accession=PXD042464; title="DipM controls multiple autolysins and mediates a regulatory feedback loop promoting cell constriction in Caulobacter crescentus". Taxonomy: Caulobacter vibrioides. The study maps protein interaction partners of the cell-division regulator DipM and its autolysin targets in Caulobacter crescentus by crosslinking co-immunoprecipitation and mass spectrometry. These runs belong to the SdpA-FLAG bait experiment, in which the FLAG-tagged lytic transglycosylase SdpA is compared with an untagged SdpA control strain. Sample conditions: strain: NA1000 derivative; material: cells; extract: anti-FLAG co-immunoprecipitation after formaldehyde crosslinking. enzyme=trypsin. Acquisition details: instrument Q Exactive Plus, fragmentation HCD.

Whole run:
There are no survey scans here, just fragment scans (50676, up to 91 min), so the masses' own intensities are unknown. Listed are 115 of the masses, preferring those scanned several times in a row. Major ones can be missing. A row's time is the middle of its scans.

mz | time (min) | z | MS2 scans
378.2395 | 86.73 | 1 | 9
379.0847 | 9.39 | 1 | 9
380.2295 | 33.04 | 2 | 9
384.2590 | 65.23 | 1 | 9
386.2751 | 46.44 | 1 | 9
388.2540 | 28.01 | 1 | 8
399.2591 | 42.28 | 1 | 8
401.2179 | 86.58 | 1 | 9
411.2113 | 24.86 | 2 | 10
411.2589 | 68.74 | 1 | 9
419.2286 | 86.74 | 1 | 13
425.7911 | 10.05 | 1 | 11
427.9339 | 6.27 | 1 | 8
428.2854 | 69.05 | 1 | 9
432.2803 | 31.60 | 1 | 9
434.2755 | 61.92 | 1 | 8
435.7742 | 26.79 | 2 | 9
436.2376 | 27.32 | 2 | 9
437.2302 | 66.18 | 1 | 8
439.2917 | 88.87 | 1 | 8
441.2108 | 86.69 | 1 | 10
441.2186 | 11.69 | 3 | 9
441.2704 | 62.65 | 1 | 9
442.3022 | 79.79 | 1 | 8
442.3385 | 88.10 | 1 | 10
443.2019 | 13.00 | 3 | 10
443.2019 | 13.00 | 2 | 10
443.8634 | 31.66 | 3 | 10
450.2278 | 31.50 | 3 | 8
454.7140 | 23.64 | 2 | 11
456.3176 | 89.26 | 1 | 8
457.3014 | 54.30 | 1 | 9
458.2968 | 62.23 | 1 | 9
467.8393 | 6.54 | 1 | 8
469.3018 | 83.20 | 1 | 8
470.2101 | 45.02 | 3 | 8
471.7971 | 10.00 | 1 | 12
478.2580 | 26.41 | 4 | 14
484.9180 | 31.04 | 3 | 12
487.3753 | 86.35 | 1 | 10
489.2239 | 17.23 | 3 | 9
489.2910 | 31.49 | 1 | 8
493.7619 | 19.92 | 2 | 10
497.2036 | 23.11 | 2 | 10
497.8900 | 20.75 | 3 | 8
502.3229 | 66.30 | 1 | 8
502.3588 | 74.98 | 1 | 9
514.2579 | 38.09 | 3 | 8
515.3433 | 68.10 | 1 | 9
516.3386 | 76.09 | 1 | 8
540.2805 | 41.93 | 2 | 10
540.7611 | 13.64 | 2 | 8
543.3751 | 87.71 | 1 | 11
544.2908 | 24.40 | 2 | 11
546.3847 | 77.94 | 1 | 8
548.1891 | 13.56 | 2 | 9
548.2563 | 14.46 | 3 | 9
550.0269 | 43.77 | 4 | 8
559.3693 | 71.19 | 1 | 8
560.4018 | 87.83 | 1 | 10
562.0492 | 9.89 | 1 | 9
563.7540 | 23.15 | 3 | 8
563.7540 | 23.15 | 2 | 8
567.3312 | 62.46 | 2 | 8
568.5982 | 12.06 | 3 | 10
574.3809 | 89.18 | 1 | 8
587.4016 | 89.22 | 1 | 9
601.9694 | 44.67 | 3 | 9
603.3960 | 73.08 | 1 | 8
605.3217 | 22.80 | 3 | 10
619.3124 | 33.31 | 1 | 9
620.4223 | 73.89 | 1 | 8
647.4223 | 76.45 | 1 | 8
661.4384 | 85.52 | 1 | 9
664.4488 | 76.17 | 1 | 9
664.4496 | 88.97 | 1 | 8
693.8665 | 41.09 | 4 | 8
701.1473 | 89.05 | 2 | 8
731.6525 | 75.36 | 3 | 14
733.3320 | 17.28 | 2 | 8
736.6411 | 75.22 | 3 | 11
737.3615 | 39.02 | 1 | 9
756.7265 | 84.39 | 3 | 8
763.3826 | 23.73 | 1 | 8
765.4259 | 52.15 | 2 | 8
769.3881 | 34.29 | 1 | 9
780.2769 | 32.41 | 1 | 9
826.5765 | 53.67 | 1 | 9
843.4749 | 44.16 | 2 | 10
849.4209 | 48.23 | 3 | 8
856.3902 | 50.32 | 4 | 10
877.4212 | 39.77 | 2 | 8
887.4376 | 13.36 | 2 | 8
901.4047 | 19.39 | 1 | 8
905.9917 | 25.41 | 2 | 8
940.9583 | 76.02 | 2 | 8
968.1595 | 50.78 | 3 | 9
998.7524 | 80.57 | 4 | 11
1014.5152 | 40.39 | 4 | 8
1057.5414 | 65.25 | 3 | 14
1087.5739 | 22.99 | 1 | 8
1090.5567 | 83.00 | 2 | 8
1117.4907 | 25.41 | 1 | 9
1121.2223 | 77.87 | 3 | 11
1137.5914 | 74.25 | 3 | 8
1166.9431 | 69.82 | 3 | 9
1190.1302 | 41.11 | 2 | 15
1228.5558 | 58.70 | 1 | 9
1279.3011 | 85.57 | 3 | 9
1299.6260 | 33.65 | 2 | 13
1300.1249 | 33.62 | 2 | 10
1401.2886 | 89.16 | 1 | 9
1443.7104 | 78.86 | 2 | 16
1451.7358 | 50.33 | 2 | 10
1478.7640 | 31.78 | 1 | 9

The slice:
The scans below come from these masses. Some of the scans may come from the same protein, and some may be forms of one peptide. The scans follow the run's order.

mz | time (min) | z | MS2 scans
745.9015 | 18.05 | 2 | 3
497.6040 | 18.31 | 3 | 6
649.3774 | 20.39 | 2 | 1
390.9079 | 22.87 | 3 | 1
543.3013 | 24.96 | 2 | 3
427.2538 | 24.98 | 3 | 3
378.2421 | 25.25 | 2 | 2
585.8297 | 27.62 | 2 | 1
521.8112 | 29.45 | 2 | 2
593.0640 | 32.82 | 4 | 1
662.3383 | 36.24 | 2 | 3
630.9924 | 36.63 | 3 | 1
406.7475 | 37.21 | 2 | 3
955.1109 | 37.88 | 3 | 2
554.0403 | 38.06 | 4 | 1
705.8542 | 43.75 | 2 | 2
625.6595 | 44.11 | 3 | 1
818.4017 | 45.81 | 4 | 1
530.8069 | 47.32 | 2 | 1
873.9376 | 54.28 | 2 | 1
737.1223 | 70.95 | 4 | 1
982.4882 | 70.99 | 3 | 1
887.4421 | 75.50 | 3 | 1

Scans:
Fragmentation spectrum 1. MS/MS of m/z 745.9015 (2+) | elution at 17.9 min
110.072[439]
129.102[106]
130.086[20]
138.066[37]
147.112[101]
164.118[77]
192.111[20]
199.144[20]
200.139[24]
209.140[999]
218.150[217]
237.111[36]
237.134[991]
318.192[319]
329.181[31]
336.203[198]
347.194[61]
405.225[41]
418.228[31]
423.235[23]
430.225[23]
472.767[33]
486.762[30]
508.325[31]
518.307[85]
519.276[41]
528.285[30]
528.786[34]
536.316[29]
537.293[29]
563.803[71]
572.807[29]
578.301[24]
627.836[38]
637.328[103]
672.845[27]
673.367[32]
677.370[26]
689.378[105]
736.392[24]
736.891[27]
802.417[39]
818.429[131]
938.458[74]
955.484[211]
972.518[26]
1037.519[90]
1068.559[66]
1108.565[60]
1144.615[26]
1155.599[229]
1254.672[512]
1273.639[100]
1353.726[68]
Proposed peptides:
- HVVSIHEGLTAEAK - 99%
Fragment ions:
110.072[439] "imm(H)"
129.102[106] "y1-H2O"
130.086[20] "y1-NH3"
138.066[37] "?"
147.112[101] "y1"
164.118[77] "?"
192.111[20] "?"
199.144[20] "int(VV)"
200.139[24] "y2-H2O"
209.140[999] "a2"
218.150[217] "y2"
237.111[36] "?"
237.134[991] "b2"
318.192[319] "b3-H2O"
329.181[31] "y3-H2O"
336.203[198] "b3"
347.194[61] "y3"
405.225[41] "b4-H2O"
418.228[31] "y4"
423.235[23] "b4"
430.225[23] "b8++"
472.767[33] "?"
486.762[30] "b9++"
508.325[31] "a5"
518.307[85] "b5-H2O"
519.276[41] "y5"
528.285[30] "b10-H2O++"
528.786[34] "b10-H2O++ isotope"
536.316[29] "b5"
537.293[29] "b10++"
563.803[71] "b11-H2O++"
572.807[29] "b11++"
578.301[24] "y11++"
627.836[38] "y12++"
637.328[103] "b12++"
672.845[27] "b13++"
673.367[32] "b6"
677.370[26] "y13++"
689.378[105] "y7"
736.392[24] "?"
736.891[27] "prec-H2O++"
802.417[39] "b7"
818.429[131] "y8"
938.458[74] "y9-NH3"
955.484[211] "y9"
972.518[26] "b9"
1037.519[90] "?"
1068.559[66] "y10"
1108.565[60] "?"
1144.615[26] "b11"
1155.599[229] "y11"
1254.672[512] "y12"
1273.639[100] "b12"
1353.726[68] "y13"

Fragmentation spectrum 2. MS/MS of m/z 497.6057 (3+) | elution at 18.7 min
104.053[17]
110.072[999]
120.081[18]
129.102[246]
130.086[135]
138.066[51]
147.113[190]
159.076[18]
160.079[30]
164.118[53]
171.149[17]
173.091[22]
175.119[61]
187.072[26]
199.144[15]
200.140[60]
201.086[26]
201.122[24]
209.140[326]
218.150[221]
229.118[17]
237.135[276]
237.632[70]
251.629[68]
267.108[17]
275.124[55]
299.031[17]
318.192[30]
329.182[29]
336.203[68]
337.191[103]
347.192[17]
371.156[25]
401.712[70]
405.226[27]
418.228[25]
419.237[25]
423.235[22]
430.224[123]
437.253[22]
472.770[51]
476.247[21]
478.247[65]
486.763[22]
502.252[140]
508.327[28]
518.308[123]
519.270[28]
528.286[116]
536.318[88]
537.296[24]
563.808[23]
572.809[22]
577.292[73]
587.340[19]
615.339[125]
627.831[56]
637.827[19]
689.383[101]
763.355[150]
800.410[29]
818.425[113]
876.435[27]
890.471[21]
Same neutral mass as scan 1, at another charge. Recurring here: that scan's y1, y2, y3, y4, y5, y7, y8 and y12++.
Proposed peptides:
- HVVSIHEGLTAEAK - 99%
Fragment ions:
104.053[17] "?"
110.072[999] "imm(H)"
120.081[18] "?"
129.102[246] "y1-H2O"
130.086[135] "y1-NH3"
138.066[51] "?"
147.113[190] "y1"
159.076[18] "int(EG-CO)"
160.079[30] "?"
164.118[53] "?"
171.149[17] "int(VV-CO)"
173.091[22] "int(TA)"
175.119[61] "?"
187.072[26] "int(EG)"
199.144[15] "int(VV)"
200.140[60] "y2-H2O"
201.086[26] "int(AE)"
201.122[24] "y2-NH3"
209.140[326] "a2"
218.150[221] "y2"
229.118[17] "?"
237.135[276] "b2"
237.632[70] "?"
251.629[68] "y5-NH3++"
267.108[17] "int(HE)"
275.124[55] "?"
299.031[17] "?"
318.192[30] "b3-H2O"
329.182[29] "y3-H2O"
336.203[68] "b3"
337.191[103] "b6++"
347.192[17] "y3"
371.156[25] "?"
401.712[70] "b7++"
405.226[27] "b4-H2O"
418.228[25] "y4"
419.237[25] "?"
423.235[22] "b4"
430.224[123] "b8++"
437.253[22] "int(VSIH)"
472.770[51] "?"
476.247[21] "?"
478.247[65] "y9++"
486.763[22] "b9++"
502.252[140] "y5-NH3"
508.327[28] "a5"
518.308[123] "b5-H2O"
519.270[28] "y5"
528.286[116] "b10-H2O++"
536.318[88] "b5"
537.296[24] "b10++"
563.808[23] "b11-H2O++"
572.809[22] "b11++"
577.292[73] "?"
587.340[19] "?"
615.339[125] "y6-NH3"
627.831[56] "y12++"
637.827[19] "?"
689.383[101] "y7"
763.355[150] "?"
800.410[29] "y8-H2O"
818.425[113] "y8"
876.435[27] "?"
890.471[21] "?"

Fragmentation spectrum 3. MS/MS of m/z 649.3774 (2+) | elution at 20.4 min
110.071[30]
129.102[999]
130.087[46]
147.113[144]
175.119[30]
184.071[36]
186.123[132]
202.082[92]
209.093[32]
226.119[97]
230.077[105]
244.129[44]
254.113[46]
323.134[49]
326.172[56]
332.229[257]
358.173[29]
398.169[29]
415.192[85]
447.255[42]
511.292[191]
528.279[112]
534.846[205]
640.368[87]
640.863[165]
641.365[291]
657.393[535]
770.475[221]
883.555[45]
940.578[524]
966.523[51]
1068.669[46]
Proposed peptides:
- NDKGLLPLDGKK - 99%
Fragment ions:
110.071[30] "?"
129.102[999] "y1-H2O"
130.087[46] "y1-NH3"
147.113[144] "y1"
175.119[30] "?"
184.071[36] "?"
186.123[132] "int(KG)"
202.082[92] "a2"
209.093[32] "?"
226.119[97] "?"
230.077[105] "b2"
244.129[44] "int(DK)"
254.113[46] "?"
323.134[49] "?"
326.172[56] "int(PLD)"
332.229[257] "y3"
358.173[29] "b3"
398.169[29] "b4-NH3"
415.192[85] "b4"
447.255[42] "y4"
511.292[191] "?"
528.279[112] "b5"
534.846[205] "y10++"
640.368[87] "prec-H2O++"
640.863[165] "prec-NH3++"
641.365[291] "b6"
657.393[535] "y6"
770.475[221] "y7"
883.555[45] "y8"
940.578[524] "y9"
966.523[51] "b9"
1068.669[46] "y10"

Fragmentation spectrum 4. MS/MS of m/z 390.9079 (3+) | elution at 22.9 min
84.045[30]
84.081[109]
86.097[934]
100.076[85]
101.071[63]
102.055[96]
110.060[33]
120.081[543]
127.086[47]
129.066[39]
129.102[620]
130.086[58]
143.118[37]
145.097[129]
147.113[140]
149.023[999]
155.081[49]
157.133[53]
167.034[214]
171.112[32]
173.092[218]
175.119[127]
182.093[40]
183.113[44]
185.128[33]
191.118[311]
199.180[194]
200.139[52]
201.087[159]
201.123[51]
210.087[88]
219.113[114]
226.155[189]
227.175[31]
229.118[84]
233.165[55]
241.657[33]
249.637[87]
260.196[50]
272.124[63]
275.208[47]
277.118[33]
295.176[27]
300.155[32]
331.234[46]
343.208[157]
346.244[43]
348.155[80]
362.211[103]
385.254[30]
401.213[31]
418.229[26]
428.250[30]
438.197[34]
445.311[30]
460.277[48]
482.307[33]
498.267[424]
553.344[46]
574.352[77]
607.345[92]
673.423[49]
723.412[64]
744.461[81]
Proposed peptides:
- LIAEAVEVAKK - 99%
Fragment ions:
84.045[30] "imm(E-H2O)"
84.081[109] "imm(K-NH3)"
86.097[934] "imm(L/I)"
100.076[85] "?"
101.071[63] "?"
102.055[96] "imm(E)"
110.060[33] "?"
120.081[543] "?"
127.086[47] "?"
129.066[39] "?"
129.102[620] "y1-H2O"
130.086[58] "y1-NH3"
143.118[37] "?"
145.097[129] "?"
147.113[140] "y1"
149.023[999] "?"
155.081[49] "?"
157.133[53] "?"
167.034[214] "?"
171.112[32] "?"
173.092[218] "?"
175.119[127] "?"
182.093[40] "?"
183.113[44] "?"
185.128[33] "?"
191.118[311] "?"
199.180[194] "a2"
200.139[52] "?"
201.087[159] "?"
201.123[51] "?"
210.087[88] "?"
219.113[114] "?"
226.155[189] "?"
227.175[31] "b2"
229.118[84] "?"
233.165[55] "?"
241.657[33] "?"
249.637[87] "?"
260.196[50] "?"
272.124[63] "int(AEA)"
275.208[47] "y2"
277.118[33] "?"
295.176[27] "?"
300.155[32] "int(EAV)"
331.234[46] "?"
343.208[157] "?"
346.244[43] "y3"
348.155[80] "?"
362.211[103] "?"
385.254[30] "?"
401.213[31] "?"
418.229[26] "?"
428.250[30] "y8-H2O++"
438.197[34] "?"
445.311[30] "y4"
460.277[48] "?"
482.307[33] "?"
498.267[424] "?"
553.344[46] "?"
574.352[77] "y5"
607.345[92] "?"
673.423[49] "y6"
723.412[64] "?"
744.461[81] "y7"

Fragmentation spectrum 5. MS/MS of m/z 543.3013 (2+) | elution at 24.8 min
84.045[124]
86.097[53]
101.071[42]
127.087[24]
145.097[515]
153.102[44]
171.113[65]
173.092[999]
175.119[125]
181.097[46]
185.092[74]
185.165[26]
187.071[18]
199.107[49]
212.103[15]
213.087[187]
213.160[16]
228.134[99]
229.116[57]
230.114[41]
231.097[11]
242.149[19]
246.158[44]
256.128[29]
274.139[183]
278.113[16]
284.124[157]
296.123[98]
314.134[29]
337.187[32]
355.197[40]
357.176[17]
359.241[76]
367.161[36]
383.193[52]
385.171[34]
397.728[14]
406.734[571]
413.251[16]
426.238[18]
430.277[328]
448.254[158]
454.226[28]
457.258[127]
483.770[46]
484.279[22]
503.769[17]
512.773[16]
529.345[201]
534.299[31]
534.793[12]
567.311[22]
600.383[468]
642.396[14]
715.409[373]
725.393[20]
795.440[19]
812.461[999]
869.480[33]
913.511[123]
Proposed peptides:
- TATPDAVALAR - 99%
Fragment ions:
84.045[124] "?"
86.097[53] "imm(L/I)"
101.071[42] "?"
127.087[24] "?"
145.097[515] "a2"
153.102[44] "?"
171.113[65] "int(AV)"
173.092[999] "b2"
175.119[125] "y1"
181.097[46] "int(TP-H2O)"
185.092[74] "int(PD-CO)"
185.165[26] "?"
187.071[18] "int(DA)"
199.107[49] "int(TP)"
212.103[15] "?"
213.087[187] "int(PD)"
213.160[16] "?"
228.134[99] "?"
229.116[57] "?"
230.114[41] "?"
231.097[11] "?"
242.149[19] "int(AVA)"
246.158[44] "y2"
256.128[29] "b3-H2O"
274.139[183] "b3"
278.113[16] "?"
284.124[157] "int(PDA)"
296.123[98] "int(TPD-H2O)"
314.134[29] "int(TPD)"
337.187[32] "?"
355.197[40] "?"
357.176[17] "int(DAVA)"
359.241[76] "y3"
367.161[36] "?"
383.193[52] "int(PDAV)"
385.171[34] "int(ATPD)"
397.728[14] "y8-H2O++"
406.734[571] "y8++"
413.251[16] "y4-NH3"
426.238[18] "?"
430.277[328] "y4"
448.254[158] "y9-H2O++"
454.226[28] "int(PDAVA)"
457.258[127] "y9++"
483.770[46] "y10-H2O++"
484.279[22] "?"
503.769[17] "?"
512.773[16] "?"
529.345[201] "y5"
534.299[31] "prec-H2O++"
534.793[12] "prec-NH3++"
567.311[22] "int(PDAVAL)"
600.383[468] "y6"
642.396[14] "?"
715.409[373] "y7"
725.393[20] "?"
795.440[19] "y8-NH3"
812.461[999] "y8"
869.480[33] "?"
913.511[123] "y9"

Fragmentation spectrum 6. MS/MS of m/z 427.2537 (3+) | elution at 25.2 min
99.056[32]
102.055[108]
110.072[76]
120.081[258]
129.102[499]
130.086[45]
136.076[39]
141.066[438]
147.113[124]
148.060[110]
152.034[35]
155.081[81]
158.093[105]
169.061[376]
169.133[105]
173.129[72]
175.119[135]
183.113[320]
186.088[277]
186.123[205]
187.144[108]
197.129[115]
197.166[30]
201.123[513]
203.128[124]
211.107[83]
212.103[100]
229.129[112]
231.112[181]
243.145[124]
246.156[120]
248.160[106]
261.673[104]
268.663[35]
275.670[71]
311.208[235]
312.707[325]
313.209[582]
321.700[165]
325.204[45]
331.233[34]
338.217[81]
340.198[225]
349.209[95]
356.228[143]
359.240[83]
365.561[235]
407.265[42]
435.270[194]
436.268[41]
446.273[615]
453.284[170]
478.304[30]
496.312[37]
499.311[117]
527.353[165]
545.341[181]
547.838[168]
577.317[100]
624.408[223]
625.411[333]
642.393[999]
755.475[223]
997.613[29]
Proposed peptides:
- ANPGGKLPVSIAR - 99%
Fragment ions:
99.056[32] "?"
102.055[108] "?"
110.072[76] "?"
120.081[258] "?"
129.102[499] "?"
130.086[45] "?"
136.076[39] "?"
141.066[438] "?"
147.113[124] "?"
148.060[110] "?"
152.034[35] "?"
155.081[81] "?"
158.093[105] "a2"
169.061[376] "b2-NH3"
169.133[105] "?"
173.129[72] "?"
175.119[135] "y1"
183.113[320] "?"
186.088[277] "b2"
186.123[205] "?"
187.144[108] "?"
197.129[115] "?"
197.166[30] "?"
201.123[513] "?"
203.128[124] "?"
211.107[83] "?"
212.103[100] "int(PGG)"
229.129[112] "y2-NH3"
231.112[181] "?"
243.145[124] "int(GGK)"
246.156[120] "y2"
248.160[106] "?"
261.673[104] "?"
268.663[35] "?"
275.670[71] "?"
311.208[235] "?"
312.707[325] "?"
313.209[582] "?"
321.700[165] "y6++"
325.204[45] "?"
331.233[34] "?"
338.217[81] "?"
340.198[225] "int(PGGK)"
349.209[95] "?"
356.228[143] "int(GGKL)"
359.240[83] "y3"
365.561[235] "y11+++"
407.265[42] "?"
435.270[194] "?"
436.268[41] "?"
446.273[615] "y4"
453.284[170] "int(PGGKL)"
478.304[30] "?"
496.312[37] "?"
499.311[117] "y10++"
527.353[165] "?"
545.341[181] "y5"
547.838[168] "y11++"
577.317[100] "?"
624.408[223] "?"
625.411[333] "?"
642.393[999] "y6"
755.475[223] "y7"
997.613[29] "y10"

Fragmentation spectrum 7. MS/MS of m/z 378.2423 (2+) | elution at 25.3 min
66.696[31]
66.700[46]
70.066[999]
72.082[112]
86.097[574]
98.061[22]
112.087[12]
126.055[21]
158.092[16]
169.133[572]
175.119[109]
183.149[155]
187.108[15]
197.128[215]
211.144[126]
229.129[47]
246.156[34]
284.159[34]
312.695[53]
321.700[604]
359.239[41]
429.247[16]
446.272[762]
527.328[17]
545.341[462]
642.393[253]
Against scan 6, the neutral mass is about 524.27 Da lighter. Recurring here: that scan's y1, y2, y3, y4, y5, y6 and y6++.
Proposed peptides:
- LPVSIAR - 99%
Fragment ions:
66.696[31] "?"
66.700[46] "?"
70.066[999] "imm(P)"
72.082[112] "imm(V)"
86.097[574] "imm(L/I)"
98.061[22] "?"
112.087[12] "imm(R-NH3)"
126.055[21] "?"
158.092[16] "y1-NH3"
169.133[572] "int(PV-CO)"
175.119[109] "y1"
183.149[155] "a2"
187.108[15] "int(VS)"
197.128[215] "int(PV)"
211.144[126] "b2"
229.129[47] "y2-NH3"
246.156[34] "y2"
284.159[34] "int(PVS)"
312.695[53] "y6-H2O++"
321.700[604] "y6++"
359.239[41] "y3"
429.247[16] "y4-NH3"
446.272[762] "y4"
527.328[17] "y5-H2O"
545.341[462] "y5"
642.393[253] "y6"

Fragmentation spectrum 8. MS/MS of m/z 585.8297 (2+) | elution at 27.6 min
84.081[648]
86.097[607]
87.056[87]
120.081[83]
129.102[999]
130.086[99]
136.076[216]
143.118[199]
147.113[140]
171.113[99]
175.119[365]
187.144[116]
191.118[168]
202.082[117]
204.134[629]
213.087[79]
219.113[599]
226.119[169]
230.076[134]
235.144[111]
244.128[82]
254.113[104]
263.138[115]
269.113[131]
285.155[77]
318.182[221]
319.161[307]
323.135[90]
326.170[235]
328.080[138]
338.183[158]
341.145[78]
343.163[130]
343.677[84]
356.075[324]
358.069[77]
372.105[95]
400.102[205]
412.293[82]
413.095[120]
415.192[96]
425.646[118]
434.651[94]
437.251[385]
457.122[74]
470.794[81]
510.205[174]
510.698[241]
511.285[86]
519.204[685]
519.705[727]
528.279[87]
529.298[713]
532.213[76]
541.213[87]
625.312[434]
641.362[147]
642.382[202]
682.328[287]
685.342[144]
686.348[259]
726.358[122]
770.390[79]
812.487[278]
Proposed peptides:
- NDKGLLPLDGK at M+1 - 99%
Fragment ions:
84.081[648] "imm(K-NH3)"
86.097[607] "imm(L/I)"
87.056[87] "a1"
120.081[83] "?"
129.102[999] "y1-H2O"
130.086[99] "y1-NH3"
136.076[216] "?"
143.118[199] "?"
147.113[140] "y1"
171.113[99] "?"
175.119[365] "?"
187.144[116] "?"
191.118[168] "?"
202.082[117] "a2"
204.134[629] "y2"
213.087[79] "?"
219.113[599] "?"
226.119[169] "?"
230.076[134] "b2"
235.144[111] "?"
244.128[82] "?"
254.113[104] "?"
263.138[115] "?"
269.113[131] "?"
285.155[77] "?"
318.182[221] "?"
319.161[307] "y3"
323.135[90] "?"
326.170[235] "int(PLD)"
328.080[138] "?"
338.183[158] "?"
341.145[78] "b3-NH3"
343.163[130] "?"
343.677[84] "?"
356.075[324] "?"
358.069[77] "?"
372.105[95] "?"
400.102[205] "?"
412.293[82] "int(KGLL)"
413.095[120] "?"
415.192[96] "b4"
425.646[118] "?"
434.651[94] "?"
437.251[385] "?"
457.122[74] "?"
470.794[81] "y9++"
510.205[174] "?"
510.698[241] "?"
511.285[86] "y5-H2O"
519.204[685] "?"
519.705[727] "?"
528.279[87] "b5"
529.298[713] "y5"
532.213[76] "?"
541.213[87] "?"
625.312[434] "?"
641.362[147] "b6"
642.382[202] "y6"
682.328[287] "?"
685.342[144] "?"
686.348[259] "?"
726.358[122] "?"
770.390[79] "?"
812.487[278] "y8"

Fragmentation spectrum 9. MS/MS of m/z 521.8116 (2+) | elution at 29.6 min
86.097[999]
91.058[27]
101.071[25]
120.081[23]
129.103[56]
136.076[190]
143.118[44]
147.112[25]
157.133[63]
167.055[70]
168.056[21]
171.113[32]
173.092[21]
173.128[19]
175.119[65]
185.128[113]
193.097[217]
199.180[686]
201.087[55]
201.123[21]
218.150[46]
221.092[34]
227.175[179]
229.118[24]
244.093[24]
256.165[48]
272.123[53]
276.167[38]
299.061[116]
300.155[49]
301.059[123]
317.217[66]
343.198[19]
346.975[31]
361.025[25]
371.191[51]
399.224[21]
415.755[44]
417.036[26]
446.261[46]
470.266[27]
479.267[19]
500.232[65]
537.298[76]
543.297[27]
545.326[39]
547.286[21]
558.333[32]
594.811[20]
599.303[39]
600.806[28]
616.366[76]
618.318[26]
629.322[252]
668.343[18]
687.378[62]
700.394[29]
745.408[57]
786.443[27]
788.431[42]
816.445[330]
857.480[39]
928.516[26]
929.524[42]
Against scan 4, this peptide measures about 128.09 Da lighter. Shared peaks include scan 4's b2 and y1. Shifted by that mass: that scan's y3 to 218.150 (y2 here), y4 to 317.217 (y3 here), y5 to 446.261 (y4 here), y6 to 545.326 (y5 here), y7 to 616.366 (y6 here).
Proposed peptides:
- LIAEAVEVAK - 99%
Fragment ions:
86.097[999] "imm(L/I)"
91.058[27] "?"
101.071[25] "?"
120.081[23] "?"
129.103[56] "y1-H2O"
136.076[190] "?"
143.118[44] "int(AV-CO)"
147.112[25] "y1"
157.133[63] "int(IA-CO)"
167.055[70] "?"
168.056[21] "?"
171.113[32] "int(AV)"
173.092[21] "int(AE-CO)"
173.128[19] "?"
175.119[65] "?"
185.128[113] "int(IA)"
193.097[217] "?"
199.180[686] "a2"
201.087[55] "int(AE)"
201.123[21] "y2-NH3"
218.150[46] "y2"
221.092[34] "?"
227.175[179] "b2"
229.118[24] "int(VE)"
244.093[24] "?"
256.165[48] "?"
272.123[53] "int(AEA)"
276.167[38] "?"
299.061[116] "?"
300.155[49] "int(EAV)"
301.059[123] "?"
317.217[66] "y3"
343.198[19] "?"
346.975[31] "?"
361.025[25] "?"
371.191[51] "int(AEAV)"
399.224[21] "int(AVEV)"
415.755[44] "?"
417.036[26] "?"
446.261[46] "y4"
470.266[27] "?"
479.267[19] "?"
500.232[65] "?"
537.298[76] "?"
543.297[27] "?"
545.326[39] "y5"
547.286[21] "?"
558.333[32] "?"
594.811[20] "?"
599.303[39] "?"
600.806[28] "?"
616.366[76] "y6"
618.318[26] "?"
629.322[252] "?"
668.343[18] "?"
687.378[62] "?"
700.394[29] "?"
745.408[57] "y7"
786.443[27] "?"
788.431[42] "?"
816.445[330] "y8"
857.480[39] "?"
928.516[26] "?"
929.524[42] "y9"

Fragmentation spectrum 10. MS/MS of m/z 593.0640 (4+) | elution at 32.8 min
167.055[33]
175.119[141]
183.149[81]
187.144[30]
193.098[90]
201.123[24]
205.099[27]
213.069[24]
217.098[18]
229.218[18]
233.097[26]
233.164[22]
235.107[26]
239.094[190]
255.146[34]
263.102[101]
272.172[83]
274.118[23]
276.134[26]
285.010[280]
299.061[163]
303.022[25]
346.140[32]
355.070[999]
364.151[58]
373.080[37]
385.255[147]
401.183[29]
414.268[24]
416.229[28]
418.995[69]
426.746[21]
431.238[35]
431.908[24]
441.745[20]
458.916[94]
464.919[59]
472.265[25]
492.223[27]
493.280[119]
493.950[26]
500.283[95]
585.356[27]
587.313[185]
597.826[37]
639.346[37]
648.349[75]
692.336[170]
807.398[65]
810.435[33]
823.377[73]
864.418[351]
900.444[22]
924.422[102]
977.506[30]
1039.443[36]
Proposed peptides:
- RMALLGTHAKDTPIGGYSDIPR - 99%
Fragment ions:
167.055[33] "?"
175.119[141] "y1"
183.149[81] "?"
187.144[30] "?"
193.098[90] "?"
201.123[24] "?"
205.099[27] "?"
213.069[24] "?"
217.098[18] "?"
229.218[18] "?"
233.097[26] "?"
233.164[22] "?"
235.107[26] "?"
239.094[190] "?"
255.146[34] "y2-NH3"
263.102[101] "?"
272.172[83] "y2"
274.118[23] "?"
276.134[26] "?"
285.010[280] "?"
299.061[163] "?"
303.022[25] "?"
346.140[32] "?"
355.070[999] "?"
364.151[58] "?"
373.080[37] "?"
385.255[147] "y3"
401.183[29] "?"
414.268[24] "?"
416.229[28] "?"
418.995[69] "?"
426.746[21] "?"
431.238[35] "?"
431.908[24] "?"
441.745[20] "?"
458.916[94] "?"
464.919[59] "b13+++"
472.265[25] "b4"
492.223[27] "?"
493.280[119] "?"
493.950[26] "?"
500.283[95] "y4"
585.356[27] "b5"
587.313[185] "y5"
597.826[37] "b11++"
639.346[37] "b12-H2O++"
648.349[75] "b12++"
692.336[170] "?"
807.398[65] "y7"
810.435[33] "b16++"
823.377[73] "?"
864.418[351] "y8"
900.444[22] "?"
924.422[102] "?"
977.506[30] "y9"
1039.443[36] "?"
Apparently also in the isolation window: FDTMVTMADR [z=2] - b2 263.102, b3 364.151, y4 492.223, y6 692.336, y7 823.377, y8 924.422

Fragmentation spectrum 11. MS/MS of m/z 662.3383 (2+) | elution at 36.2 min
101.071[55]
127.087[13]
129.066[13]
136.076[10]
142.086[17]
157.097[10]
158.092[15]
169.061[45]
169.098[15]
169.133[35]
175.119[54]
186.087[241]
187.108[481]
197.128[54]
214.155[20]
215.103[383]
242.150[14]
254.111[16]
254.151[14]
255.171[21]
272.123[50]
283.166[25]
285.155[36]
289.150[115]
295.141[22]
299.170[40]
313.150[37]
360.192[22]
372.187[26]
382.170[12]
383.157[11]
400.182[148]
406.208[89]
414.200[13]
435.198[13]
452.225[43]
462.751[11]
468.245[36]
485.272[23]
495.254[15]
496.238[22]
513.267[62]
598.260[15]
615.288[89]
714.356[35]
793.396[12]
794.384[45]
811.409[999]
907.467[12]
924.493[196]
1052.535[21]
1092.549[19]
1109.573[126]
Proposed peptides:
- DVGQLPVYYNR - 99%
Fragment ions:
101.071[55] "imm(Q)"
127.087[13] "?"
129.066[13] "?"
136.076[10] "imm(Y)"
142.086[17] "?"
157.097[10] "int(VG)"
158.092[15] "y1-NH3"
169.061[45] "?"
169.098[15] "?"
169.133[35] "int(PV-CO)"
175.119[54] "y1"
186.087[241] "int(GQ)"
187.108[481] "a2"
197.128[54] "int(PV)"
214.155[20] "int(QL-CO)"
215.103[383] "b2"
242.150[14] "int(QL)"
254.111[16] "b3-H2O"
254.151[14] "?"
255.171[21] "?"
272.123[50] "b3"
283.166[25] "?"
285.155[36] "int(VGQ)"
289.150[115] "?"
295.141[22] "?"
299.170[40] "int(GQL)"
313.150[37] "?"
360.192[22] "int(PVY)"
372.187[26] "a4"
382.170[12] "b4-H2O"
383.157[11] "b4-NH3"
400.182[148] "b4"
406.208[89] "y6++"
414.200[13] "?"
435.198[13] "y3-NH3"
452.225[43] "y3"
462.751[11] "y7++"
468.245[36] "?"
485.272[23] "a5"
495.254[15] "b5-H2O"
496.238[22] "b5-NH3"
513.267[62] "b5"
598.260[15] "y4-NH3"
615.288[89] "y4"
714.356[35] "y5"
793.396[12] "?"
794.384[45] "y6-NH3"
811.409[999] "y6"
907.467[12] "y7-NH3"
924.493[196] "y7"
1052.535[21] "?"
1092.549[19] "y9-NH3"
1109.573[126] "y9"

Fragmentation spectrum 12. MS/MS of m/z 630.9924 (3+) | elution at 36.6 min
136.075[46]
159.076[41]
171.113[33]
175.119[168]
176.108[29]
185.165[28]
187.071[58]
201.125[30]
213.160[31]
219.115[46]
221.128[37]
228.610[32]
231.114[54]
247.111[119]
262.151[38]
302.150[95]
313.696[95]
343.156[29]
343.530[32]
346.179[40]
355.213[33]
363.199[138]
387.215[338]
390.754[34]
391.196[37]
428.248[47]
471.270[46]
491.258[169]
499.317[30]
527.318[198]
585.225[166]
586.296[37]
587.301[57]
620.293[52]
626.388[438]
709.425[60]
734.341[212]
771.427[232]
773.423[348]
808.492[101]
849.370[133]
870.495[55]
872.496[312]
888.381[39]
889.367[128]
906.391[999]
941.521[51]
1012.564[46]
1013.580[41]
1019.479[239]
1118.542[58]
Proposed peptides:
- KADIVVM[Oxidation]VLGDNEQTSR - 99%
Fragment ions:
136.075[46] "?"
159.076[41] "int(AD-CO)"
171.113[33] "int(LG)"
175.119[168] "y1"
176.108[29] "?"
185.165[28] "int(IV-CO)"
187.071[58] "int(AD)"
201.125[30] "?"
213.160[31] "int(IV)"
219.115[46] "int(VM[Oxidation]-CO)"
221.128[37] "?"
228.610[32] "?"
231.114[54] "?"
247.111[119] "int(VM[Oxidation])"
262.151[38] "y2"
302.150[95] "?"
313.696[95] "b6++"
343.156[29] "?"
343.530[32] "?"
346.179[40] "int(VVM[Oxidation])"
355.213[33] "?"
363.199[138] "y3"
387.215[338] "b7++"
390.754[34] "?"
391.196[37] "?"
428.248[47] "b4"
471.270[46] "?"
491.258[169] "y4"
499.317[30] "?"
527.318[198] "b5"
585.225[166] "?"
586.296[37] "?"
587.301[57] "?"
620.293[52] "?"
626.388[438] "b6"
709.425[60] "b7-CH4SO"
734.341[212] "y6"
771.427[232] "?"
773.423[348] "b7"
808.492[101] "b8-CH4SO"
849.370[133] "y7"
870.495[55] "?"
872.496[312] "b8"
888.381[39] "y8-H2O"
889.367[128] "y8-NH3"
906.391[999] "y8"
941.521[51] "?"
1012.564[46] "?"
1013.580[41] "?"
1019.479[239] "y9"
1118.542[58] "y10"

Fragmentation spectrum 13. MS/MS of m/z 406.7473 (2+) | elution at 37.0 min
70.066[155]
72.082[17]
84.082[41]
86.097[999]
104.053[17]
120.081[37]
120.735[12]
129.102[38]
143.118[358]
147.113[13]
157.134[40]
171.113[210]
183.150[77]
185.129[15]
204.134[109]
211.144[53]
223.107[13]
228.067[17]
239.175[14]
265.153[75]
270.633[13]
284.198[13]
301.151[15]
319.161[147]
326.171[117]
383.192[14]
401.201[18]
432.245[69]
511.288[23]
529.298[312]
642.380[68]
Proposed peptides:
- GLLPLDGK - 99%
Fragment ions:
70.066[155] "imm(P)"
72.082[17] "?"
84.082[41] "imm(K-NH3)"
86.097[999] "imm(L/I)"
104.053[17] "?"
120.081[37] "?"
120.735[12] "?"
129.102[38] "y1-H2O"
143.118[358] "a2"
147.113[13] "y1"
157.134[40] "?"
171.113[210] "b2"
183.150[77] "int(LP-CO)"
185.129[15] "?"
204.134[109] "y2"
211.144[53] "int(LP)"
223.107[13] "?"
228.067[17] "?"
239.175[14] "?"
265.153[75] "y5++"
270.633[13] "?"
284.198[13] "b3"
301.151[15] "y3-H2O"
319.161[147] "y3"
326.171[117] "int(PLD)"
383.192[14] "int(PLDG)"
401.201[18] "?"
432.245[69] "y4"
511.288[23] "y5-H2O"
529.298[312] "y5"
642.380[68] "y6"

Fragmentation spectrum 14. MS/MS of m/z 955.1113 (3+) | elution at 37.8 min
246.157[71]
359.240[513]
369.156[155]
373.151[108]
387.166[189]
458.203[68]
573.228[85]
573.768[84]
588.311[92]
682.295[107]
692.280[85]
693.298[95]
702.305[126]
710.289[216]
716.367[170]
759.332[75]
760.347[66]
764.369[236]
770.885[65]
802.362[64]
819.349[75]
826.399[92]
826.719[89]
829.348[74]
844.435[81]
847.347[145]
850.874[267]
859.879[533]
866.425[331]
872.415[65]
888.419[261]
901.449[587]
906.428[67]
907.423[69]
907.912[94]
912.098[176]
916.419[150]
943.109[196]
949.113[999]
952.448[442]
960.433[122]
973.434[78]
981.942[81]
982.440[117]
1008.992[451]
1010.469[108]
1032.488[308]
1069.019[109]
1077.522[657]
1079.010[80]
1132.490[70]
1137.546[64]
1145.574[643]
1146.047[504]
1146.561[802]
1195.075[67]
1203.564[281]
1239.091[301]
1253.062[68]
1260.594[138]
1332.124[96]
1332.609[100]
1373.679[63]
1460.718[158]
Proposed peptides:
- EAWADHHLGDRDSLDLMGQQNDLAR - 99%
Fragment ions:
246.157[71] "y2"
359.240[513] "y3"
369.156[155] "b3-H2O"
373.151[108] "int(WAD)"
387.166[189] "b3"
458.203[68] "b4"
573.228[85] "b5"
573.768[84] "?"
588.311[92] "y5"
682.295[107] "a6"
692.280[85] "b6-H2O"
693.298[95] "b12-H2O++"
702.305[126] "b12++"
710.289[216] "b6"
716.367[170] "y6"
759.332[75] "?"
760.347[66] "?"
764.369[236] "?"
770.885[65] "?"
802.362[64] "b14++"
819.349[75] "a7"
826.399[92] "?"
826.719[89] "?"
829.348[74] "?"
844.435[81] "y7"
847.347[145] "b7"
850.874[267] "b15-H2O++"
859.879[533] "b15++"
866.425[331] "y15++"
872.415[65] "?"
888.419[261] "y23+++"
901.449[587] "y8"
906.428[67] "?"
907.423[69] "b16-H2O++"
907.912[94] "b16-NH3++"
912.098[176] "y24+++"
916.419[150] "b16++"
943.109[196] "?"
949.113[999] "prec-H2O+++"
952.448[442] "y17++"
960.433[122] "b8"
973.434[78] "b17-NH3++"
981.942[81] "b17++"
982.440[117] "b17++ isotope"
1008.992[451] "y18++"
1010.469[108] "?"
1032.488[308] "y9"
1069.019[109] "y19-NH3++"
1077.522[657] "y19++"
1079.010[80] "?"
1132.490[70] "b10"
1137.546[64] "y20-NH3++"
1145.574[643] "y10"
1146.047[504] "y20++"
1146.561[802] "?"
1195.075[67] "?"
1203.564[281] "y21++"
1239.091[301] "y22++"
1253.062[68] "?"
1260.594[138] "y11"
1332.124[96] "y23++"
1332.609[100] "?"
1373.679[63] "y12"
1460.718[158] "y13"

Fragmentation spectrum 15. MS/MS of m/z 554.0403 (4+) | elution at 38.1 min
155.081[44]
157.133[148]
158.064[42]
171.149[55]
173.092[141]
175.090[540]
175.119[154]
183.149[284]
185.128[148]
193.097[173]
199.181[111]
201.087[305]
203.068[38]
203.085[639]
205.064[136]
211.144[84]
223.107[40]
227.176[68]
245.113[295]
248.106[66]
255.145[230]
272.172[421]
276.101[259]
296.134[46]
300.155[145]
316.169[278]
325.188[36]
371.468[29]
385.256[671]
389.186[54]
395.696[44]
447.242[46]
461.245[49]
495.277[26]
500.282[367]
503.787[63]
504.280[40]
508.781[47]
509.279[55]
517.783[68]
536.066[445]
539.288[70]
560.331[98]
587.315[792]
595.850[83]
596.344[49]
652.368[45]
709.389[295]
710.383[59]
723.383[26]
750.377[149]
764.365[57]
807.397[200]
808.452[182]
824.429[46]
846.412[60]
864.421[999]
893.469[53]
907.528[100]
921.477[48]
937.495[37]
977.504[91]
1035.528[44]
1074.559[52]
Relative to scan 10, this peptide measures about 156.09 Da lighter. Recurring here: that scan's y1, y2, y3, y4, y7, y8 and y9. Shifted by that mass: scan 10's b4 to 316.169 (b3 here).
Proposed peptides:
- MALLGTHAKDTPIGGYSDIPR - 99%
Fragment ions:
155.081[44] "?"
157.133[148] "int(AL-CO)"
158.064[42] "?"
171.149[55] "?"
173.092[141] "?"
175.090[540] "a2"
175.119[154] "y1"
183.149[284] "int(PI-CO)"
185.128[148] "int(AL)"
193.097[173] "?"
199.181[111] "int(LL-CO)"
201.087[305] "?"
203.068[38] "int(SD)"
203.085[639] "b2"
205.064[136] "?"
211.144[84] "int(PI)"
223.107[40] "?"
227.176[68] "int(LL)"
245.113[295] "?"
248.106[66] "?"
255.145[230] "y2-NH3"
272.172[421] "y2"
276.101[259] "?"
296.134[46] "int(GTH)"
300.155[145] "?"
316.169[278] "b3"
325.188[36] "int(PIGG)"
371.468[29] "?"
385.256[671] "y3"
389.186[54] "?"
395.696[44] "?"
447.242[46] "?"
461.245[49] "?"
495.277[26] "?"
500.282[367] "y4"
503.787[63] "?"
504.280[40] "?"
508.781[47] "?"
509.279[55] "?"
517.783[68] "?"
536.066[445] "?"
539.288[70] "?"
560.331[98] "?"
587.315[792] "?"
595.850[83] "?"
596.344[49] "?"
652.368[45] "?"
709.389[295] "?"
710.383[59] "?"
723.383[26] "b15-H2O++"
750.377[149] "y6"
764.365[57] "?"
807.397[200] "y7"
808.452[182] "?"
824.429[46] "?"
846.412[60] "y8-H2O"
864.421[999] "y8"
893.469[53] "?"
907.528[100] "?"
921.477[48] "?"
937.495[37] "?"
977.504[91] "y9"
1035.528[44] "?"
1074.559[52] "y10"

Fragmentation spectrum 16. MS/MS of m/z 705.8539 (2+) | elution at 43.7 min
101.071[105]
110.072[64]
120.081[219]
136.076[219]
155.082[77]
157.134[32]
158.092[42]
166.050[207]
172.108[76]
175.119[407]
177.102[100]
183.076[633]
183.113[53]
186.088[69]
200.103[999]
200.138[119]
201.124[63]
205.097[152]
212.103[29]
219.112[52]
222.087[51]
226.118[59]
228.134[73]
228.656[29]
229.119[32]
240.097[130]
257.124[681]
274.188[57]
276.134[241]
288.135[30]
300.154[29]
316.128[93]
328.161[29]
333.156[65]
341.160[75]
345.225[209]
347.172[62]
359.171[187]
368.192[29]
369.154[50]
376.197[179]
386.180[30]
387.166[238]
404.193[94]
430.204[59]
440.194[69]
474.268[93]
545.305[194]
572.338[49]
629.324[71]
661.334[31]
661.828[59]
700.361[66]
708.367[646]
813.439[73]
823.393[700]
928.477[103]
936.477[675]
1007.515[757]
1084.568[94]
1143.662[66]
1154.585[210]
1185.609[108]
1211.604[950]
Proposed peptides:
- AQGFALDYAEAVR - 99%
Fragment ions:
101.071[105] "imm(Q)"
110.072[64] "?"
120.081[219] "imm(F)"
136.076[219] "imm(Y)"
155.082[77] "?"
157.134[32] "?"
158.092[42] "y1-NH3"
166.050[207] "?"
172.108[76] "a2"
175.119[407] "y1"
177.102[100] "int(GF-CO)"
183.076[633] "b2-NH3"
183.113[53] "?"
186.088[69] "int(QG)"
200.103[999] "b2"
200.138[119] "?"
201.124[63] "int(LD-CO)"
205.097[152] "int(GF)"
212.103[29] "?"
219.112[52] "int(FA)"
222.087[51] "?"
226.118[59] "?"
228.134[73] "?"
228.656[29] "?"
229.119[32] "int(LD)"
240.097[130] "b3-NH3"
257.124[681] "b3"
274.188[57] "y2"
276.134[241] "int(GFA)"
288.135[30] "?"
300.154[29] "int(ALD)"
316.128[93] "?"
328.161[29] "?"
333.156[65] "int(QGF)"
341.160[75] "?"
345.225[209] "y3"
347.172[62] "?"
359.171[187] "?"
368.192[29] "?"
369.154[50] "?"
376.197[179] "a4"
386.180[30] "b4-H2O"
387.166[238] "b4-NH3"
404.193[94] "b4"
430.204[59] "?"
440.194[69] "?"
474.268[93] "y4"
545.305[194] "y5"
572.338[49] "?"
629.324[71] "?"
661.334[31] "y12-H2O++"
661.828[59] "y12-NH3++"
700.361[66] "?"
708.367[646] "y6"
813.439[73] "?"
823.393[700] "y7"
928.477[103] "?"
936.477[675] "y8"
1007.515[757] "y9"
1084.568[94] "?"
1143.662[66] "?"
1154.585[210] "y10"
1185.609[108] "?"
1211.604[950] "y11"

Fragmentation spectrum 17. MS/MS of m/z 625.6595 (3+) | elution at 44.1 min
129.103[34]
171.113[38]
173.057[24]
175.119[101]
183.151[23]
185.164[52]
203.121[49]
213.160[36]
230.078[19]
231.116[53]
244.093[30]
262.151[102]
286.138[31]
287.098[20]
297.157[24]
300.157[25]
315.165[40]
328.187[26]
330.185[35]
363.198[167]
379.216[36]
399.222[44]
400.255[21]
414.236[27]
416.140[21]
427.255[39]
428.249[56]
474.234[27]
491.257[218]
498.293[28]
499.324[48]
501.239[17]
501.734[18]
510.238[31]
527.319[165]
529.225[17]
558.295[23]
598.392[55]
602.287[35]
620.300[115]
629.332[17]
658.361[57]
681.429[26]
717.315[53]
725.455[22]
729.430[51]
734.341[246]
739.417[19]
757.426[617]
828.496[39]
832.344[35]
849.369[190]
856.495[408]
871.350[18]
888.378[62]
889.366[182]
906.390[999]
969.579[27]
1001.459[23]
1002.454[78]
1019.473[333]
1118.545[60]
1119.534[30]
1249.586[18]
Against scan 12, this peptide measures about 16.00 Da lighter. Shared peaks include scan 12's y2, y3, y4, y6, y7, y8, y9 and y10. Moved by the same mass, divided by the ion's charge: scan 12's b7 to 757.426, b7++ to 379.216, b8 to 856.495.
Proposed peptides:
- KADIVVMVLGDNEQTSR - 99%
Fragment ions:
129.103[34] "?"
171.113[38] "int(LG)"
173.057[24] "int(GD)"
175.119[101] "y1"
183.151[23] "?"
185.164[52] "int(IV-CO)"
203.121[49] "int(VM-CO)"
213.160[36] "int(IV)"
230.078[19] "int(DN)"
231.116[53] "int(VM)"
244.093[30] "int(NE)"
262.151[102] "y2"
286.138[31] "int(LGD)"
287.098[20] "int(GDN)"
297.157[24] "b3-H2O"
300.157[25] "int(ADI)"
315.165[40] "b3"
328.187[26] "int(DIV)"
330.185[35] "int(VVM)"
363.198[167] "y3"
379.216[36] "b7++"
399.222[44] "int(ADIV)"
400.255[21] "a4"
414.236[27] "?"
416.140[21] "int(GDNE)"
427.255[39] "int(DIVV)"
428.249[56] "b4"
474.234[27] "y4-NH3"
491.257[218] "y4"
498.293[28] "?"
499.324[48] "a5"
501.239[17] "y9-H2O++"
501.734[18] "?"
510.238[31] "y9++"
527.319[165] "b5"
529.225[17] "?"
558.295[23] "?"
598.392[55] "?"
602.287[35] "y5-H2O"
620.300[115] "y5"
629.332[17] "?"
658.361[57] "?"
681.429[26] "?"
717.315[53] "y6-NH3"
725.455[22] "?"
729.430[51] "a7"
734.341[246] "y6"
739.417[19] "b7-H2O"
757.426[617] "b7"
828.496[39] "a8"
832.344[35] "y7-NH3"
849.369[190] "y7"
856.495[408] "b8"
871.350[18] "?"
888.378[62] "y8-H2O"
889.366[182] "y8-NH3"
906.390[999] "y8"
969.579[27] "b9"
1001.459[23] "y9-H2O"
1002.454[78] "y9-NH3"
1019.473[333] "y9"
1118.545[60] "y10"
1119.534[30] "?"
1249.586[18] "y11"

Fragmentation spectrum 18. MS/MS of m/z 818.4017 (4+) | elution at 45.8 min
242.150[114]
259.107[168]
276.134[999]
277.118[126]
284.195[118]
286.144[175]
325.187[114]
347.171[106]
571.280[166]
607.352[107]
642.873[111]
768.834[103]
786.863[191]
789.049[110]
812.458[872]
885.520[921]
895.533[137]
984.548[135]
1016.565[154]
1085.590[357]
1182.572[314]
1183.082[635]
Proposed peptides:
- FQAGLFENPYC[Carbamidomethyl]DEKTADAKTATPDAVALAR - 90%
Fragment ions:
242.150[114] "int(AGL)"
259.107[168] "b2-NH3"
276.134[999] "b2"
277.118[126] "int(FE)"
284.195[118] "int(VAL)"
286.144[175] "?"
325.187[114] "?"
347.171[106] "b3"
571.280[166] "?"
607.352[107] "y12++"
642.873[111] "y13++"
768.834[103] "?"
786.863[191] "?"
789.049[110] "?"
812.458[872] "y8"
885.520[921] "?"
895.533[137] "?"
984.548[135] "y10"
1016.565[154] "?"
1085.590[357] "y11"
1182.572[314] "y22++"
1183.082[635] "y22++ isotope"

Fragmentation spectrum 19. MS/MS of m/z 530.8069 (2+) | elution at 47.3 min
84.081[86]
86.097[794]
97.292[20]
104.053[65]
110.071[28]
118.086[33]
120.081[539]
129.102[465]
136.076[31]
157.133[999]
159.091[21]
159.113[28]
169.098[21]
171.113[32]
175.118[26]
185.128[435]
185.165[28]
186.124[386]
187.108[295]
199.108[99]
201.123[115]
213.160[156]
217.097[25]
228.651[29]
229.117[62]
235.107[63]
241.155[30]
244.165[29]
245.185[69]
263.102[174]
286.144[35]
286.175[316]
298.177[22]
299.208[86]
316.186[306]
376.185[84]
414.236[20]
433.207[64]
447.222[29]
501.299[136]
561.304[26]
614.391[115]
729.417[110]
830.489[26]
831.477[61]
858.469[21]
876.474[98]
Proposed peptides:
- AIFDLGKPTV - 99%
Fragment ions:
84.081[86] "imm(K-NH3)"
86.097[794] "imm(L/I)"
97.292[20] "?"
104.053[65] "?"
110.071[28] "?"
118.086[33] "y1"
120.081[539] "imm(F)"
129.102[465] "?"
136.076[31] "?"
157.133[999] "a2"
159.091[21] "?"
159.113[28] "?"
169.098[21] "?"
171.113[32] "int(LG)"
175.118[26] "?"
185.128[435] "b2"
185.165[28] "?"
186.124[386] "int(GK)"
187.108[295] "?"
199.108[99] "int(PT)"
201.123[115] "y2-H2O"
213.160[156] "?"
217.097[25] "?"
228.651[29] "?"
229.117[62] "int(DL)"
235.107[63] "int(FD-CO)"
241.155[30] "?"
244.165[29] "?"
245.185[69] "?"
263.102[174] "int(FD)"
286.144[35] "?"
286.175[316] "?"
298.177[22] "y3-H2O"
299.208[86] "int(LGK)"
316.186[306] "y3"
376.185[84] "int(IFD)"
414.236[20] "int(DLGK)"
433.207[64] "int(FDLG)"
447.222[29] "b4"
501.299[136] "y5"
561.304[26] "?"
614.391[115] "y6"
729.417[110] "y7"
830.489[26] "?"
831.477[61] "?"
858.469[21] "y8-H2O"
876.474[98] "y8"

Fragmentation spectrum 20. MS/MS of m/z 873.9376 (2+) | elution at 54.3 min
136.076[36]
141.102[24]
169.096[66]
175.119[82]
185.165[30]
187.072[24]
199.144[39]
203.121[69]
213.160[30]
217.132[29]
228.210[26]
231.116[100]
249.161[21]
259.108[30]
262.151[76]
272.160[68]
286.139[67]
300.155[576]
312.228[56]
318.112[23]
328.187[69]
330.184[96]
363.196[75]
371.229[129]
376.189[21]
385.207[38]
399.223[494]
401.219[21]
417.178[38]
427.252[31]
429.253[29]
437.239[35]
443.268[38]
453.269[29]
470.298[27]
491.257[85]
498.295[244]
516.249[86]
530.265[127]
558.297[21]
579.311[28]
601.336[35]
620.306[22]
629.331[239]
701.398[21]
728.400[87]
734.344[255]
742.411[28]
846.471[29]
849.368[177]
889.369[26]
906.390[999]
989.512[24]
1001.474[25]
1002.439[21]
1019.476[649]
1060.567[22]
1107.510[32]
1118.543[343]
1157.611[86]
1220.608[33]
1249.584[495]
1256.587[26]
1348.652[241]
Compared with scan 17, the neutral mass is about 128.10 Da lighter. Shared peaks include scan 17's y3, y4, y6, y7, y8, y9, y10 and y11. Moved by the same mass: scan 17's b3 to 187.072 (b2 here), b4 to 300.155 (b3 here), b5 to 399.223 (b4 here), b7 to 629.331 (b6 here), b8 to 728.400 (b7 here).
Proposed peptides:
- ADIVVMVLGDNEQTSR - 99%
Fragment ions:
136.076[36] "?"
141.102[24] "?"
169.096[66] "?"
175.119[82] "y1"
185.165[30] "int(IV-CO)"
187.072[24] "b2"
199.144[39] "int(VV)"
203.121[69] "int(VM-CO)"
213.160[30] "int(IV)"
217.132[29] "?"
228.210[26] "?"
231.116[100] "int(VM)"
249.161[21] "?"
259.108[30] "?"
262.151[76] "y2"
272.160[68] "a3"
286.139[67] "int(LGD)"
300.155[576] "b3"
312.228[56] "int(IVV)"
318.112[23] "?"
328.187[69] "int(DIV)"
330.184[96] "int(VVM)"
363.196[75] "y3"
371.229[129] "a4"
376.189[21] "?"
385.207[38] "int(VLGD)"
399.223[494] "b4"
401.219[21] "int(MVLG)"
417.178[38] "?"
427.252[31] "int(DIVV)"
429.253[29] "int(VVMV)"
437.239[35] "?"
443.268[38] "int(IVVM)"
453.269[29] "?"
470.298[27] "a5"
491.257[85] "y4"
498.295[244] "b5"
516.249[86] "?"
530.265[127] "?"
558.297[21] "?"
579.311[28] "?"
601.336[35] "a6"
620.306[22] "?"
629.331[239] "b6"
701.398[21] "?"
728.400[87] "b7"
734.344[255] "y6"
742.411[28] "?"
846.471[29] "?"
849.368[177] "y7"
889.369[26] "y8-NH3"
906.390[999] "y8"
989.512[24] "?"
1001.474[25] "?"
1002.439[21] "y9-NH3"
1019.476[649] "y9"
1060.567[22] "?"
1107.510[32] "?"
1118.543[343] "y10"
1157.611[86] "?"
1220.608[33] "?"
1249.584[495] "y11"
1256.587[26] "?"
1348.652[241] "y12"

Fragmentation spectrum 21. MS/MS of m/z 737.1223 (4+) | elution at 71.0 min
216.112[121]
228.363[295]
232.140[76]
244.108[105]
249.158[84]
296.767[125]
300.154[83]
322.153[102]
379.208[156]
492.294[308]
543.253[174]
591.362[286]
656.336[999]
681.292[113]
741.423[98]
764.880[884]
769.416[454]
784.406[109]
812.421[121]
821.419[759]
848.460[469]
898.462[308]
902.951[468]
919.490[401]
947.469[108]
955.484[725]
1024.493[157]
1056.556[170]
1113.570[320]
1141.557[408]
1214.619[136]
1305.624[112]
Proposed peptides:
- ERADAIIEGWYLGQETGHAAADVLFGR - 98%
Fragment ions:
216.112[121] "int(GW-CO)"
228.363[295] "?"
232.140[76] "y2"
244.108[105] "int(GW)"
249.158[84] "?"
296.767[125] "?"
300.154[83] "int(DAI)"
322.153[102] "?"
379.208[156] "y3"
492.294[308] "y4"
543.253[174] "b5"
591.362[286] "y5"
656.336[999] "b6"
681.292[113] "?"
741.423[98] "a7"
764.880[884] "y15++"
769.416[454] "b7"
784.406[109] "?"
812.421[121] "y16-H2O++"
821.419[759] "y16++"
848.460[469] "y8"
898.462[308] "b8"
902.951[468] "y17++"
919.490[401] "y9"
947.469[108] "?"
955.484[725] "b9"
1024.493[157] "y19++"
1056.556[170] "y10"
1113.570[320] "y11"
1141.557[408] "b10"
1214.619[136] "y12"
1305.624[112] "?"

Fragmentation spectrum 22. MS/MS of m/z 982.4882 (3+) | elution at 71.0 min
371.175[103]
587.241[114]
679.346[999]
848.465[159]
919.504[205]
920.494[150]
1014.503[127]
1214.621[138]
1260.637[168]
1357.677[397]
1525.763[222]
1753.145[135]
Same neutral mass as scan 21, in a different charge state and at about the same time. Shared peaks include that scan's y8, y9 and y12.
Proposed peptides:
- ERADAIIEGWYLGQETGHAAADVLFGR - 60%
Fragment ions:
371.175[103] "?"
587.241[114] "?"
679.346[999] "?"
848.465[159] "y8"
919.504[205] "y9"
920.494[150] "?"
1014.503[127] "?"
1214.621[138] "y12"
1260.637[168] "?"
1357.677[397] "b25++"
1525.763[222] "?"
1753.145[135] "?"

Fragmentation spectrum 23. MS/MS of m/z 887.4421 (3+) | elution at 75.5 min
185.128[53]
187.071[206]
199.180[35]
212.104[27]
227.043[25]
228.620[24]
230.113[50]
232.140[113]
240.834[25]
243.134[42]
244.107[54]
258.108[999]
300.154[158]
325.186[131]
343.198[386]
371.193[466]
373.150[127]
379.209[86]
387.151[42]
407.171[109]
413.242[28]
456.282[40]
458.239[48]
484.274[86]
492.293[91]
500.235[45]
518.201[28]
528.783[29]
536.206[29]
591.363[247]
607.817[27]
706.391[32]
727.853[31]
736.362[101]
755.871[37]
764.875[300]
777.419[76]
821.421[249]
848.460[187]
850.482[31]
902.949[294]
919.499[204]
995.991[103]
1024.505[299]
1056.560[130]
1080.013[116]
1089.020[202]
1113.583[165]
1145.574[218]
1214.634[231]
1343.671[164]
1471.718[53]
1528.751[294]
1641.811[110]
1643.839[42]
Compared with scan 21, this peptide measures about 285.16 Da lighter. Shared peaks include scan 21's y9, y10, y11, y12, y15++, y16++, y17++ and y19++.
Proposed peptides:
- ADAIIEGWYLGQETGHAAADVLFGR - 99%
Fragment ions:
185.128[53] "int(AI)"
187.071[206] "b2"
199.180[35] "?"
212.104[27] "?"
227.043[25] "?"
228.620[24] "?"
230.113[50] "a3"
232.140[113] "y2"
240.834[25] "?"
243.134[42] "int(IE)"
244.107[54] "int(GW)"
258.108[999] "b3"
300.154[158] "int(DAI)"
325.186[131] "?"
343.198[386] "a4"
371.193[466] "b4"
373.150[127] "int(EGW)"
379.209[86] "y3"
387.151[42] "?"
407.171[109] "int(GWY)"
413.242[28] "int(DAII)"
456.282[40] "a5"
458.239[48] "?"
484.274[86] "b5"
492.293[91] "y4"
500.235[45] "?"
518.201[28] "?"
528.783[29] "y10++"
536.206[29] "?"
591.363[247] "y5"
607.817[27] "y12++"
706.391[32] "y6"
727.853[31] "y14-NH3++"
736.362[101] "y14++"
755.871[37] "y15-H2O++"
764.875[300] "y15++"
777.419[76] "y7"
821.421[249] "y16++"
848.460[187] "y8"
850.482[31] "?"
902.949[294] "y17++"
919.499[204] "y9"
995.991[103] "y18++"
1024.505[299] "y19++"
1056.560[130] "y10"
1080.013[116] "y20-H2O++"
1089.020[202] "y20++"
1113.583[165] "y11"
1145.574[218] "y21++"
1214.634[231] "y12"
1343.671[164] "y13"
1471.718[53] "y14"
1528.751[294] "y15"
1641.811[110] "y16"
1643.839[42] "?"

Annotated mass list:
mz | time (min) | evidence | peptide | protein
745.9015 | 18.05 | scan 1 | HVVSIHEGLTAEAK | beta-glucosidase (A0A0H3CBJ4)
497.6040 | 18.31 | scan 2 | HVVSIHEGLTAEAK | beta-glucosidase (A0A0H3CBJ4)
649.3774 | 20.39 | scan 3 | NDKGLLPLDGKK | beta-glucosidase (A0A0H3CBJ4)
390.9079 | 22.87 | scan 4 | LIAEAVEVAKK | beta-glucosidase (A0A0H3CBJ4)
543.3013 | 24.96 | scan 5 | TATPDAVALAR | beta-glucosidase (A0A0H3CBJ4)
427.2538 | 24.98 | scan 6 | ANPGGKLPVSIAR | beta-glucosidase (A0A0H3CBJ4)
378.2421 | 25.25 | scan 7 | LPVSIAR | beta-glucosidase (A0A0H3CBJ4)
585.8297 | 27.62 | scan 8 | NDKGLLPLDGK at M+1 | beta-glucosidase (A0A0H3CBJ4)
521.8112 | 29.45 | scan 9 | LIAEAVEVAK | beta-glucosidase (A0A0H3CBJ4)
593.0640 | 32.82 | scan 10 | RMALLGTHAKDTPIGGYSDIPR | beta-glucosidase (A0A0H3CBJ4)
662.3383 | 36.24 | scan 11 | DVGQLPVYYNR | beta-glucosidase (A0A0H3CBJ4)
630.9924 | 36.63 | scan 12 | KADIVVM[Oxidation]VLGDNEQTSR | beta-glucosidase (A0A0H3CBJ4)
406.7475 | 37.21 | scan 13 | GLLPLDGK | beta-glucosidase (A0A0H3CBJ4)
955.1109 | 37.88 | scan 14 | EAWADHHLGDRDSLDLMGQQNDLAR | beta-glucosidase (A0A0H3CBJ4)
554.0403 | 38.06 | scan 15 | MALLGTHAKDTPIGGYSDIPR | beta-glucosidase (A0A0H3CBJ4)
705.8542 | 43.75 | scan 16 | AQGFALDYAEAVR | beta-glucosidase (A0A0H3CBJ4)
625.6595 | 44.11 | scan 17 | KADIVVMVLGDNEQTSR | beta-glucosidase (A0A0H3CBJ4)
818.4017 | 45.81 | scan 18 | FQAGLFENPYC[Carbamidomethyl]DEKTADAKTATPDAVALAR | beta-glucosidase (A0A0H3CBJ4)
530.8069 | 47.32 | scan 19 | AIFDLGKPTV | beta-glucosidase (A0A0H3CBJ4)
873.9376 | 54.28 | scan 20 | ADIVVMVLGDNEQTSR | beta-glucosidase (A0A0H3CBJ4)
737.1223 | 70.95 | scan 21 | ERADAIIEGWYLGQETGHAAADVLFGR | beta-glucosidase (A0A0H3CBJ4)
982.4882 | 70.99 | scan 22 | ERADAIIEGWYLGQETGHAAADVLFGR (uncertain) | beta-glucosidase (A0A0H3CBJ4), if the peptide is right
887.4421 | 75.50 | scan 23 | ADAIIEGWYLGQETGHAAADVLFGR | beta-glucosidase (A0A0H3CBJ4)

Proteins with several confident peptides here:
- Scans 1, 2, 3, 4, 5, 6, 7, 8, 9, 10, 11, 12, 13, 14, 15, 16, 17, 18, 19, 20, 21 and 23: 20 peptides of beta-glucosidase (CCNA_03149, A0A0H3CBJ4). These scans cover residues 411-440, 452-463, 466-514, 537-598 and 614-664 of its 806 residues. Scan 22 may belong here too.